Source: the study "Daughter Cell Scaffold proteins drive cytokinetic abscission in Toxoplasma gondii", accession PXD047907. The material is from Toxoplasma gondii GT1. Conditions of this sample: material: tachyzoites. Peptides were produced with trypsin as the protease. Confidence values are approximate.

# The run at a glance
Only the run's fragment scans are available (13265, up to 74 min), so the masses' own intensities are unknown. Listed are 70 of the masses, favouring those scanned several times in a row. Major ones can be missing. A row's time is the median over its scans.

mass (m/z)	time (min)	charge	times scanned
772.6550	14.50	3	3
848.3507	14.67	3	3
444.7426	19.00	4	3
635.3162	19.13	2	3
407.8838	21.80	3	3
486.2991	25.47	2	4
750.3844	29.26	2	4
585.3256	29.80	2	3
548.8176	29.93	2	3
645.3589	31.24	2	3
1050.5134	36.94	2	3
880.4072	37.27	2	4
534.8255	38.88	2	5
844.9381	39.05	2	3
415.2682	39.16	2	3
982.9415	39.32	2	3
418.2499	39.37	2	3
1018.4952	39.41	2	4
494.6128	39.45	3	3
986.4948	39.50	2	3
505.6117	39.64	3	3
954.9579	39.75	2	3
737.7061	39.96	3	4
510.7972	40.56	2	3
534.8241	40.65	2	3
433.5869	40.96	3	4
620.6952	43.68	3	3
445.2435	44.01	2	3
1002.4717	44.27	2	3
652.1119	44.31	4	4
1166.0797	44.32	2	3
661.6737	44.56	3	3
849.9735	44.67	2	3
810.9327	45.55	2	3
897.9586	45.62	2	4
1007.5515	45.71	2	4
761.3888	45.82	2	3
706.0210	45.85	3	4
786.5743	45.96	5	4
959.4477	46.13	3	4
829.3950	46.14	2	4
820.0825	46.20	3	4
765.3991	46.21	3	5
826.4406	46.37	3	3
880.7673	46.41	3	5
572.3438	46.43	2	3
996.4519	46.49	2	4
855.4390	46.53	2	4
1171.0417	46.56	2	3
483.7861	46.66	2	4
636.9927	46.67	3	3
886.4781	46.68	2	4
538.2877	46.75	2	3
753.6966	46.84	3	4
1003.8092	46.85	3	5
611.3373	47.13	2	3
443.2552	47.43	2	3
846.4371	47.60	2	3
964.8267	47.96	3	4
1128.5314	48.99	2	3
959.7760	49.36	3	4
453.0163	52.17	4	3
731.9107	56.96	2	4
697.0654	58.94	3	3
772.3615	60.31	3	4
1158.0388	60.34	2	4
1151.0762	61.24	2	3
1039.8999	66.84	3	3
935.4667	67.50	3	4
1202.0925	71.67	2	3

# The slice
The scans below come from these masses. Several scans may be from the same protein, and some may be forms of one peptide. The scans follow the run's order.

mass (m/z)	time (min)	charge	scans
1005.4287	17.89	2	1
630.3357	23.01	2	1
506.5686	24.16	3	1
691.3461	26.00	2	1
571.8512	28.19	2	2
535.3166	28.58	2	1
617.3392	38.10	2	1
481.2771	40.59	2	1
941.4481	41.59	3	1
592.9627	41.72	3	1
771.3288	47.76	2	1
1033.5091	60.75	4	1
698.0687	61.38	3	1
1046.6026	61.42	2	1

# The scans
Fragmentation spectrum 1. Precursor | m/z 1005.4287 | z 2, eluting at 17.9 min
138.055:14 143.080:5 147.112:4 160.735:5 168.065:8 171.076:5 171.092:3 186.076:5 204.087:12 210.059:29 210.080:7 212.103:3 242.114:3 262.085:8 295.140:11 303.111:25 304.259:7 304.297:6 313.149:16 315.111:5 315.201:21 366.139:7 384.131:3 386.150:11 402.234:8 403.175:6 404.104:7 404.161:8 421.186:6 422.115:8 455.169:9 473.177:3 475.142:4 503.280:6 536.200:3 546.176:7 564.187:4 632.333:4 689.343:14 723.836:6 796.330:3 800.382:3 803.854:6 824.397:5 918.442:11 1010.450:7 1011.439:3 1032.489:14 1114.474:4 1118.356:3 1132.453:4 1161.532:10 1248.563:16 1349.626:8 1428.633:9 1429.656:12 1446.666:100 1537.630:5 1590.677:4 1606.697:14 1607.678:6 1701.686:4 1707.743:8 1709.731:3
Sequence: AAC(cam)TC(cam)PTSENTQGETSPAK
Match confidence: almost certain, 99%
Source protein: Macro domain-containing protein (TGGT1_240250, S7W065)
Ion assignments:
- y1 +K, 147.112
- y3 +PA, 315.201
- y4 +S, 402.234
- y5 +T, 503.280
- y7 +GE, 689.343
- y9 +TQ, 918.442
- y10 +N, 1032.489
- y11 +E, 1161.532
- y12 +S, 1248.563
- y13 +T, 1349.626
- y14 +P, 1446.666
- y14++, 723.836
- y15 +C(cam), 1606.697
- y15++, 803.854
- y16 +T, 1707.743
- b2 +AA, 143.080
- b3 +C(cam), 303.111
- b4 +T, 404.161
- b5 +C(cam), 564.187
- y8-NH3, 800.382
- b4-H2O, 386.150
- b5-H2O, 546.176
- internal-C(cam)T, 262.085
- internal-C(cam)TC(cam)-H2O, 404.104
- internal-C(cam)TC(cam), 422.115

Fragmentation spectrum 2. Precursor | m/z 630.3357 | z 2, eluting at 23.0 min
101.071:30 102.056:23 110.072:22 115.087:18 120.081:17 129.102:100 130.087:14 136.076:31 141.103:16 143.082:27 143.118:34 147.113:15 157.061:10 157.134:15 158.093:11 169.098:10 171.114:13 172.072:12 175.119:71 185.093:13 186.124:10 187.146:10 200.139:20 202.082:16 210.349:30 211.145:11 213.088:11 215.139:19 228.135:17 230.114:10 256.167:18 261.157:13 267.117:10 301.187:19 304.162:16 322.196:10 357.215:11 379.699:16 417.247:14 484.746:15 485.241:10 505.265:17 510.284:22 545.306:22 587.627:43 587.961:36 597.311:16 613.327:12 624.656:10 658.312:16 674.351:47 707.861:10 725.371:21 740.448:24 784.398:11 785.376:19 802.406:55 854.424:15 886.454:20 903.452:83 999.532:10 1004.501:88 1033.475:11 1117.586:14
Sequence: AALTTQEQIER
Match confidence: almost certain, 99%
Source protein: Paf1/RNA polymerase II complex component LEO1 (TGGT1_216750, S7UM80)
Ion assignments:
- y1 +R, 175.119
- y2 +E, 304.162
- y3 +I, 417.247
- y4 +Q, 545.306
- y5 +E, 674.351
- y6 +Q, 802.406
- y7 +T, 903.452
- y8 +T, 1004.501
- y9 +L, 1117.586
- b2 +AA, 143.082
- b3 +L, 256.167
- b4 +T, 357.215
- y1-NH3, 158.093
- y6-H2O, 784.398
- y6-NH3, 785.376
- a2, 115.087
- Q immonium, 101.071
- E immonium, 102.056

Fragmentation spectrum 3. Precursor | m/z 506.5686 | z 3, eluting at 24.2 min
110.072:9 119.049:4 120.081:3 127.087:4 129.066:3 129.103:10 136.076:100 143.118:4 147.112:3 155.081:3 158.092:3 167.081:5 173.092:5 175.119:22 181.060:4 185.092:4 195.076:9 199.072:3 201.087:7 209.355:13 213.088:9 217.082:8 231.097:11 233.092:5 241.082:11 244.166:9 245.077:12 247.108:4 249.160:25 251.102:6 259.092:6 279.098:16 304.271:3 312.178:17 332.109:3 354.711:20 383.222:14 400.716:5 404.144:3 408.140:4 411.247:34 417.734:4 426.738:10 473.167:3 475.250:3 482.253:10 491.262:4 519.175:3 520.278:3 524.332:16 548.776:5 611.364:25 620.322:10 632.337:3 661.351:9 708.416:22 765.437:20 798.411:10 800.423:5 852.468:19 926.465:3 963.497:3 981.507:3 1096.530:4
Sequence: EEYDESGPSIVHR
Match confidence: almost certain, 99%
Source protein: Actin (ACT1, P53476)
Ion assignments:
- y1 +R, 175.119
- y2 +H, 312.178
- y3 +V, 411.247
- y4 +I, 524.332
- y5 +S, 611.364
- y6 +P, 708.416
- y6++, 354.711
- y7 +G, 765.437
- y7++, 383.222
- y8 +S, 852.468
- y8++, 426.738
- y9 +E, 981.507
- y9++, 491.262
- y10 +D, 1096.530
- y10++, 548.776
- b2 +EE, 259.092
- y1-NH3, 158.092
- y8-H2O++, 417.734
- y9-H2O, 963.497
- y9-H2O++, 482.253
- b2-H2O, 241.082
- b3-H2O, 404.144
- b4-H2O, 519.175
- a2, 231.097
- internal-GP-CO, 127.087
- internal-GP, 155.081
- internal-PS-H2O, 167.081
- internal-PS, 185.092
- internal-ES-H2O, 199.072
- internal-ES, 217.082
- internal-DE, 245.077
- internal-YD-CO, 251.102
- internal-YD, 279.098
- internal-DES, 332.109
- internal-EYD, 408.140
- H immonium, 110.072
- Y immonium, 136.076

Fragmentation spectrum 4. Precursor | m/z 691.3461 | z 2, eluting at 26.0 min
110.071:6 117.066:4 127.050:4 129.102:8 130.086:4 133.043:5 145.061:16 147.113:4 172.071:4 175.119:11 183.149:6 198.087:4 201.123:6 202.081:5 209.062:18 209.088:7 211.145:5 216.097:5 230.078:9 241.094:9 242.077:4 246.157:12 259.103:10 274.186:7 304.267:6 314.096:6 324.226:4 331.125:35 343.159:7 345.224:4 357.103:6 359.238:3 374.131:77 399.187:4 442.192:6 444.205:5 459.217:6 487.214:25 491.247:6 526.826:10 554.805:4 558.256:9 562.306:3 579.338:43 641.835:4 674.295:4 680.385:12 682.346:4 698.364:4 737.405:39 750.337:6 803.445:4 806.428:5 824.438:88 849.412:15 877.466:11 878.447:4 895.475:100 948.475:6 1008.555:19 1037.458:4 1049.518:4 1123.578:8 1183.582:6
Sequence: none found

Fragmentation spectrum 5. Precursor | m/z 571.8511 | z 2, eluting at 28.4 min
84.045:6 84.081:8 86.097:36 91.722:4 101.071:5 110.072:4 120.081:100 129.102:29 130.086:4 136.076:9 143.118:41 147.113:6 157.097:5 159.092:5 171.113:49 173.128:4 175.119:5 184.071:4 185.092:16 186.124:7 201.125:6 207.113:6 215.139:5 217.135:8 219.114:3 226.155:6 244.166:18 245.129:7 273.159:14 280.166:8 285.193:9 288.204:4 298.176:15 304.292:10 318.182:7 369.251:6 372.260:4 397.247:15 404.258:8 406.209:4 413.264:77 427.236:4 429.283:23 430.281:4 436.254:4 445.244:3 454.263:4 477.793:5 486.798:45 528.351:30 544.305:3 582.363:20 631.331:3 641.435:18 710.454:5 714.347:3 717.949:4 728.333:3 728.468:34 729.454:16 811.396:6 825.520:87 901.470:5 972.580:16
Sequence: AVFPSIVGKPK
Match confidence: almost certain, 99%
Source protein: Actin (ACT1, P53476)
Ion assignments:
- y1 +K, 147.113
- y2 +P, 244.166
- y3 +K, 372.260
- y4 +G, 429.283
- y5 +V, 528.351
- y6 +I, 641.435
- y7 +S, 728.468
- y8 +P, 825.520
- y8++, 413.264
- y9 +F, 972.580
- y9++, 486.798
- b2 +AV, 171.113
- b3 +F, 318.182
- y1-H2O, 129.102
- y1-NH3, 130.086
- y2-H2O, 226.155
- y7-H2O, 710.454
- y8-H2O++, 404.258
- y9-H2O++, 477.793
- a2, 143.118
- internal-VG, 157.097
- internal-SI-CO, 173.128
- internal-PS, 185.092
- internal-GK, 186.124
- internal-SI, 201.125
- internal-FP-CO, 217.135
- internal-FP, 245.129
- internal-PSI-H2O, 280.166
- internal-VGK, 285.193
- internal-PSI, 298.176
- internal-PSIV, 397.247
- internal-FPSI, 445.244
- internal-PSIVGK, 582.363
- K-NH3 immonium, 84.081
- L/I immonium, 86.097
- F immonium, 120.081

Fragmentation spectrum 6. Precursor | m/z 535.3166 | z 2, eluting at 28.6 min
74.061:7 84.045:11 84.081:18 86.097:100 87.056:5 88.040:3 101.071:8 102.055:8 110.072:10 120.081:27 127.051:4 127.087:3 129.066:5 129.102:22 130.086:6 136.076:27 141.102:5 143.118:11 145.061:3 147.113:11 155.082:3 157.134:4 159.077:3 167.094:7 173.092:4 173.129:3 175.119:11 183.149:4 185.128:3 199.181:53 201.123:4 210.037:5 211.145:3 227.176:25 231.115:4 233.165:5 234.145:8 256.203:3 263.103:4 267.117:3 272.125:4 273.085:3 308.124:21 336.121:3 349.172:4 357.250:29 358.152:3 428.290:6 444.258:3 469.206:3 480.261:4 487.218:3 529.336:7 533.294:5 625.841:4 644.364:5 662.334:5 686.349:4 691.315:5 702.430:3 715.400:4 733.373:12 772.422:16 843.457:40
Sequence: LLAGADTAPLK
Match confidence: almost certain, 99%
Source protein: Immune mapped protein 2 N-terminal domain-containing protein (TGGT1_276930, A0A125YPT4)
Ion assignments:
- y1 +K, 147.113
- y3 +PL, 357.250
- y4 +A, 428.290
- y5 +T, 529.336
- y6 +D, 644.364
- y7 +A, 715.400
- y8 +G, 772.422
- y9 +A, 843.457
- b2 +LL, 227.176
- y1-H2O, 129.102
- y1-NH3, 130.086
- a2, 199.181
- internal-AG-CO, 101.071
- internal-AG, 129.066
- internal-TA-H2O, 155.082
- internal-LA-CO, 157.134
- internal-TA, 173.092
- internal-PL-CO, 183.149
- internal-LA, 185.128
- internal-PL, 211.145
- T immonium, 74.061
- K-NH3 immonium, 84.081
- L/I immonium, 86.097
- D immonium, 88.040

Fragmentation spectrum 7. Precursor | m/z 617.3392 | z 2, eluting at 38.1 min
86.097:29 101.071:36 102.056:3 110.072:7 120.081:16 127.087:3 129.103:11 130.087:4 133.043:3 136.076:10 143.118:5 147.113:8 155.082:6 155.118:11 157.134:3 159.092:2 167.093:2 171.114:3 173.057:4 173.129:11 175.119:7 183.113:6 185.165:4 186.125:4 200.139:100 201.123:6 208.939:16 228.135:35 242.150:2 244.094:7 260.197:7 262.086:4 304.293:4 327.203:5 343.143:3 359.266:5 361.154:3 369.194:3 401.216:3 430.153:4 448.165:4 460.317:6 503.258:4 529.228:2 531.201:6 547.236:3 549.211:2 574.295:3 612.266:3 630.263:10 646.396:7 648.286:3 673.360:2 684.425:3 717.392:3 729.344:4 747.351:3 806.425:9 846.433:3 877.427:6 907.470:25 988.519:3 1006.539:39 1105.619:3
Sequence: not identified

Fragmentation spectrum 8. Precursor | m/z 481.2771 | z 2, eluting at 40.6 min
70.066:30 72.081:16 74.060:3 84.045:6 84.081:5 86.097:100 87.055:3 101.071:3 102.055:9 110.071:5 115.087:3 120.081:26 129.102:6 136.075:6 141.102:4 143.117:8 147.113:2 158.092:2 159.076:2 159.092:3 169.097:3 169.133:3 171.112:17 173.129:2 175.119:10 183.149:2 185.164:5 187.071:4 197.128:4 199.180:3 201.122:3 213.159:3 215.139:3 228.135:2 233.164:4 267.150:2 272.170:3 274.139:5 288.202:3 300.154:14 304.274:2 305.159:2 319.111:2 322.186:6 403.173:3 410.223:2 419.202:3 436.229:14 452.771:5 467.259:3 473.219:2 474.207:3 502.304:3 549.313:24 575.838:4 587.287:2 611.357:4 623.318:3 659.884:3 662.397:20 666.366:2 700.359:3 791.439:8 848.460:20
Sequence: LGELLNFR
Match confidence: almost certain, 99%
Source protein: Paf1/RNA polymerase II complex component LEO1 (TGGT1_216750, S7UM80)
Ion assignments:
- y1 +R, 175.119
- y2 +F, 322.186
- y3 +N, 436.229
- y4 +L, 549.313
- y5 +L, 662.397
- y6 +E, 791.439
- y7 +G, 848.460
- b2 +LG, 171.112
- b3 +E, 300.154
- y1-NH3, 158.092
- y2-NH3, 305.159
- y3-NH3, 419.202
- a2, 143.117
- internal-GE-CO, 159.076
- internal-GE, 187.071
- internal-LN, 228.135
- E-H2O immonium, 84.045
- L/I immonium, 86.097
- N immonium, 87.055
- E immonium, 102.055
- F immonium, 120.081

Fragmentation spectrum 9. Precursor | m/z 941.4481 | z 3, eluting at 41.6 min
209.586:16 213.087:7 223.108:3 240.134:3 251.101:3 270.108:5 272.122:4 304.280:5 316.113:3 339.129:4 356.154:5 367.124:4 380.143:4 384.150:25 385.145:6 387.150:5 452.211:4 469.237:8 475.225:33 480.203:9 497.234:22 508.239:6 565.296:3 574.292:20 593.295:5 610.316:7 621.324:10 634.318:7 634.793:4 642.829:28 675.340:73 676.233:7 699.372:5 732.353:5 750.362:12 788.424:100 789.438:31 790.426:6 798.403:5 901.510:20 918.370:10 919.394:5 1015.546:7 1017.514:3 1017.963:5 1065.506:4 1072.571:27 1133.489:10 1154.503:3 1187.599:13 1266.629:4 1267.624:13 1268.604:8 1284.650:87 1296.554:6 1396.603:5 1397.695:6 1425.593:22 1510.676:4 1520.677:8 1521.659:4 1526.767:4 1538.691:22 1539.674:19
Sequence: AAEDSSDIEKSYELPDGNIITVGNER
Match confidence: almost certain, 99%
Source protein: Actin (ACT1, P53476)
Ion assignments:
- y4, 475.225
- y5 +V, 574.292
- y6 +T, 675.340
- y7 +I, 788.424
- y8 +I, 901.510
- y9 +N, 1015.546
- y10 +G, 1072.571
- y11 +D, 1187.599
- y12 +P, 1284.650
- y12++, 642.829
- y13++ +L, 699.372
- y14 +E, 1526.767
- y18++, 1017.514
- b3 +AAE, 272.122
- b4 +D, 387.150
- b7 +SSD, 676.233
- b9 +IE, 918.370
- b11 +KS, 1133.489
- b12 +Y, 1296.554
- b13 +E, 1425.593
- b14 +L, 1538.691
- b19++, 1017.963
- y12-H2O, 1266.629
- y12-NH3, 1267.624
- y12-NH3++, 634.318
- b14-H2O, 1520.677
- b14-NH3, 1521.659
- b20-H2O++, 1065.506
- internal-PD, 213.087
- internal-SY-CO, 223.108
- internal-SY, 251.101
- internal-PDG, 270.108
- internal-AED, 316.113
- internal-SYE, 380.143
- internal-PDGN, 384.150
- internal-PDGNI, 497.234
- internal-EKSY, 508.239
- internal-PDGNII, 610.316

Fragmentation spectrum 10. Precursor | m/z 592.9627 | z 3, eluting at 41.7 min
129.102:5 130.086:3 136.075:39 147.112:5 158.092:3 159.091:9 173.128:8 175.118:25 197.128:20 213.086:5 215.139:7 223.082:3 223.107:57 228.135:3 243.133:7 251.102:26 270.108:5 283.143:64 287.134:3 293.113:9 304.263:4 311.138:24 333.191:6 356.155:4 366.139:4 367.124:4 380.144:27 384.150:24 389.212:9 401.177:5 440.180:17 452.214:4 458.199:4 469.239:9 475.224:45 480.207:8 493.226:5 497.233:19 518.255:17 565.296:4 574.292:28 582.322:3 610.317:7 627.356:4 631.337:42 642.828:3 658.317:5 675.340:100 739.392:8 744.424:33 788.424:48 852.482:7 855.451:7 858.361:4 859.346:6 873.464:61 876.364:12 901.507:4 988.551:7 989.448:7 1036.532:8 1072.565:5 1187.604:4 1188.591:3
Against scan 9, the neutral mass is about 1045.46 Da lighter. Shared peaks include that scan's y4, y5, y6, y7, y8, y10, y11 and y12++. Moved by the same mass: scan 9's b12 to 251.102 (b2 here), b13 to 380.144 (b3 here), b14 to 493.226 (b4 here).
Sequence: SYELPDGNIITVGNER
Match confidence: almost certain, 99%
Source protein: Actin (ACT1, P53476)
Ion assignments:
- y1 +R, 175.118
- y4 +GNE, 475.224
- y5 +V, 574.292
- y6 +T, 675.340
- y7 +I, 788.424
- y8 +I, 901.507
- y10 +GN, 1072.565
- y11 +D, 1187.604
- y12++ +P, 642.828
- b2 +SY, 251.102
- b3 +E, 380.144
- b4 +L, 493.226
- b8, 876.364
- b9 +I, 989.448
- y1-NH3, 158.092
- y2-NH3, 287.134
- y3-NH3, 401.177
- y4-NH3, 458.199
- y6-NH3, 658.317
- b8-H2O, 858.361
- b8-NH3, 859.346
- a2, 223.107
- internal-IT-H2O, 197.128
- internal-PD, 213.086
- internal-IT, 215.139
- internal-NI, 228.135
- internal-EL, 243.133
- internal-PDG, 270.108
- internal-YE, 293.113
- internal-PDGN, 384.150
- internal-PDGNI, 497.233
- internal-PDGNII, 610.317
- Y immonium, 136.075
Likely interfering peptide: FYEILEVDR (2+, m/z 592.30): b2 311.138, y3 389.212, b3 440.180, y4 518.255, y5 631.337, y6 744.424, y7 873.464, y8 1036.532

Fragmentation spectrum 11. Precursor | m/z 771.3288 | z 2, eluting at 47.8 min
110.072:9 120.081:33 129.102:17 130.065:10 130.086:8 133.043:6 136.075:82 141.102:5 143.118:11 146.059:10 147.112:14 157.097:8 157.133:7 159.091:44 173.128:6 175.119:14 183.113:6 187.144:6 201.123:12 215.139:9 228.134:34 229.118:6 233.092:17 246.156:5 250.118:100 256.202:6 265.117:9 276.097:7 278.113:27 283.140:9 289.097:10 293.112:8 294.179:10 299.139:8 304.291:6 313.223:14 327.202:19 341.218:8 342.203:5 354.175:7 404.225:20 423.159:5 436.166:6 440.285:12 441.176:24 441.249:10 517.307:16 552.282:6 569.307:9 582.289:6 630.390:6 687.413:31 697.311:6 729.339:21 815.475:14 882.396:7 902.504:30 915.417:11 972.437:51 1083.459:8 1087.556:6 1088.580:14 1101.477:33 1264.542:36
Sequence: NYYEGWC(cam)QFFK
Match confidence: almost certain, 99%
Source protein: Immune mapped protein 2 N-terminal domain-containing protein (TGGT1_276930, A0A125YPT4)
Ion assignments:
- y1 +K, 147.112
- y2 +F, 294.179
- y3 +F, 441.249
- y4 +Q, 569.307
- y5 +C(cam), 729.339
- y6 +W, 915.417
- y7 +G, 972.437
- y8 +E, 1101.477
- y9 +Y, 1264.542
- b2 +NY, 278.113
- b3 +Y, 441.176
- y1-H2O, 129.102
- y1-NH3, 130.086
- y4-NH3, 552.282
- y8-H2O, 1083.459
- a2, 250.118
- internal-YE-CO, 265.117
- internal-C(cam)Q, 289.097
- internal-YE, 293.112
- internal-C(cam)QF, 436.166
- F immonium, 120.081
- C(cam) immonium, 133.043
- Y immonium, 136.075
- W immonium, 159.091

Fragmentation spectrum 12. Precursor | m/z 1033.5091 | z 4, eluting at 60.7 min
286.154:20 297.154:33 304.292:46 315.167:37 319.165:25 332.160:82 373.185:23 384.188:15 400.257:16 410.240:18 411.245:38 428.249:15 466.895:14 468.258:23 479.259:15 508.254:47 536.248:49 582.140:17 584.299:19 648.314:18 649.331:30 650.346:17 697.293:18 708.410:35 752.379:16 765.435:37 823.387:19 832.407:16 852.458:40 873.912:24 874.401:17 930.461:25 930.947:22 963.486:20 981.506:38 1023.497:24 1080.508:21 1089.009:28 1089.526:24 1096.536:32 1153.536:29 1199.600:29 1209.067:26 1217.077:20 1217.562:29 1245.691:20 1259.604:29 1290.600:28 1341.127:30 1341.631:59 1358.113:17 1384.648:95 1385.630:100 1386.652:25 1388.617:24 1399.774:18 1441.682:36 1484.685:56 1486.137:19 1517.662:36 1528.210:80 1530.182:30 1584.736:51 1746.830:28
Against scan 3, the neutral mass is about 2613.32 Da heavier. The peaks in common include that scan's y3, y6, y7, y8, y9 and y10.
Sequence: YSVWIGGSILSSLSTFQQMWITKEEYDESGPSIVHR
Match confidence: almost certain, 99%
Source protein: Actin (ACT1, P53476)
Ion assignments:
- y3 +VHR, 411.245
- y6 +PSI, 708.410
- y7 +G, 765.435
- y8 +S, 852.458
- y9 +E, 981.506
- y10 +D, 1096.536
- y11 +Y, 1259.604
- y12 +E, 1388.617
- y13 +E, 1517.662
- y14++ +K, 823.387
- y15 +T, 1746.830
- y15++, 873.912
- y16++ +I, 930.461
- y17++ +W, 1023.497
- y18++ +M, 1089.009
- y20++ +QQ, 1217.077
- y21++ +F, 1290.600
- y22++ +T, 1341.127
- y23++ +S, 1384.648
- y25++ +SL, 1484.685
- y26++ +S, 1528.210
- y27++ +L, 1584.736
- b4, 536.248
- b5 +I, 649.331
- b9, 963.486
- y18-NH3++, 1080.508
- b3-H2O, 332.160
- b8-H2O, 832.407
- a4, 508.254
- internal-VW, 286.154
- internal-IGGS, 315.167
- internal-SVW, 373.185
- y22++ M+1, 1341.631

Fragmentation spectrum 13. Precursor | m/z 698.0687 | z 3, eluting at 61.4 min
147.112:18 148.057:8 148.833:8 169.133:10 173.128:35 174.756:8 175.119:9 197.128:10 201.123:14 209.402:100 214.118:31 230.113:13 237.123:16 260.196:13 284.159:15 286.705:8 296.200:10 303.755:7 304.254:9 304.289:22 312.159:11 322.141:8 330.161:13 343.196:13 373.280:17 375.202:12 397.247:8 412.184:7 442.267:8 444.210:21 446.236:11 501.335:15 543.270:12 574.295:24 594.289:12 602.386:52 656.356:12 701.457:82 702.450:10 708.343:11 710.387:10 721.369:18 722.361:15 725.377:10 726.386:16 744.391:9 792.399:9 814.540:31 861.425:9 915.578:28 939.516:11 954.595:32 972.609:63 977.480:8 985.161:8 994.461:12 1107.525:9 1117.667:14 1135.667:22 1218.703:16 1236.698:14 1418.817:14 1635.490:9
Sequence: VNSELLSLTYGTLVTQLLK
Match confidence: almost certain, 99%
Source protein: Trafficking protein particle complex subunit (TGGT1_299200, A0A125YTG7)
Ion assignments:
- y1 +K, 147.112
- y2 +L, 260.196
- y3 +L, 373.280
- y4 +Q, 501.335
- y5 +T, 602.386
- y6 +V, 701.457
- y7 +L, 814.540
- y8 +T, 915.578
- y9 +G, 972.609
- y10 +Y, 1135.667
- y11 +T, 1236.698
- b2 +VN, 214.118
- b5 +SEL, 543.270
- b6 +L, 656.356
- y9-H2O, 954.595
- y10-H2O, 1117.667
- y11-H2O, 1218.703
- y13-H2O, 1418.817
- b4-H2O, 412.184
- b7-H2O, 725.377
- b9-H2O, 939.516
- internal-LS-CO, 173.128
- internal-LS, 201.123
- internal-TQ, 230.113
- internal-TYG, 322.141
- internal-TQL, 343.196
- internal-LVTQ, 442.267
- internal-NSEL, 444.210

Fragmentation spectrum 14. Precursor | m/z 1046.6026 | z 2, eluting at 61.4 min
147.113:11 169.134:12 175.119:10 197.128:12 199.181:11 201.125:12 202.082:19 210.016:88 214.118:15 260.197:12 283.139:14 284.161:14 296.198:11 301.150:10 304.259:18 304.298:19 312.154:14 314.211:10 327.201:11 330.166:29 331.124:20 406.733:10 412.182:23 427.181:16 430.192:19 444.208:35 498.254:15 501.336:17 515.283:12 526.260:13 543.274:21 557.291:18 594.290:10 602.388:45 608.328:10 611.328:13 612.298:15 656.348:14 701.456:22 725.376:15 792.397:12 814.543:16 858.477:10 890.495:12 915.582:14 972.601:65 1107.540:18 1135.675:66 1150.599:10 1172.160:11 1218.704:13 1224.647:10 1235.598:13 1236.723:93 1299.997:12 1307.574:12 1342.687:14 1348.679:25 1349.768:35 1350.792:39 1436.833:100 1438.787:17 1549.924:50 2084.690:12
The same neutral mass as scan 13, at another charge and at about the same time. Shared peaks include scan 13's y4, y5, y6, y7, y8, y9, y10 and y11.
Sequence: VNSELLSLTYGTLVTQLLK
Match confidence: almost certain, 99%
Source protein: Trafficking protein particle complex subunit (TGGT1_299200, A0A125YTG7)
Ion assignments:
- y1 +K, 147.113
- y2 +L, 260.197
- y4 +QL, 501.336
- y5 +T, 602.388
- y6 +V, 701.456
- y7 +L, 814.543
- y8 +T, 915.582
- y9 +G, 972.601
- y10 +Y, 1135.675
- y11 +T, 1236.723
- y13 +SL, 1436.833
- y14 +L, 1549.924
- b2 +VN, 214.118
- b3 +S, 301.150
- b4 +E, 430.192
- b5 +L, 543.274
- y11-H2O, 1218.704
- b3-H2O, 283.139
- b4-H2O, 412.182
- b5-NH3, 526.260
- b7-H2O, 725.376
- a5, 515.283
- internal-LS, 201.125
- internal-NS, 202.082
- internal-SEL-H2O, 312.154
- internal-SEL, 330.166
- internal-NSE, 331.124
- internal-NSEL, 444.208

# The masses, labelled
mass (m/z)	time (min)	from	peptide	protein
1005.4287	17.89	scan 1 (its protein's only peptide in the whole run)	AAC(cam)TC(cam)PTSENTQGETSPAK	Macro domain-containing protein (S7W065) (rests on one peptide)
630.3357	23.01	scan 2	AALTTQEQIER	Paf1/RNA polymerase II complex component LEO1 (S7UM80)
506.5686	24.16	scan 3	EEYDESGPSIVHR	ACT1
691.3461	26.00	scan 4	no label	-
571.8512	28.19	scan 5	AVFPSIVGKPK	ACT1
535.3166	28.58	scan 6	LLAGADTAPLK	Immune mapped protein 2 N-terminal domain-containing protein (A0A125YPT4)
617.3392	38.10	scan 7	no label	-
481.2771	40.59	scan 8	LGELLNFR	Paf1/RNA polymerase II complex component LEO1 (S7UM80)
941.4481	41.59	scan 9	AAEDSSDIEKSYELPDGNIITVGNER	ACT1
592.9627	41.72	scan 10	SYELPDGNIITVGNER	ACT1
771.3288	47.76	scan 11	NYYEGWC(cam)QFFK	Immune mapped protein 2 N-terminal domain-containing protein (A0A125YPT4)
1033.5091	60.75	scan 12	YSVWIGGSILSSLSTFQQMWITKEEYDESGPSIVHR	ACT1
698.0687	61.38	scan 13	VNSELLSLTYGTLVTQLLK	Trafficking protein particle complex subunit (A0A125YTG7)
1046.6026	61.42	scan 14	VNSELLSLTYGTLVTQLLK	Trafficking protein particle complex subunit (A0A125YTG7)

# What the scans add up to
- Scans 2 and 8: 2 peptides of Paf1/RNA polymerase II complex component LEO1 (TGGT1_216750, S7UM80). These scans cover residues 270-277 and 293-303 of its 377 residues.
- Scans 3, 5, 9, 10 and 12: 5 peptides of Actin (ACT1, P53476). These scans cover residues 30-40, 230-255 and 338-373 of its 376 residues.
- Scans 6 and 11: 2 peptides of Immune mapped protein 2 N-terminal domain-containing protein (TGGT1_276930, A0A125YPT4). These scans cover residues 104-114 and 125-135 of its 196 residues.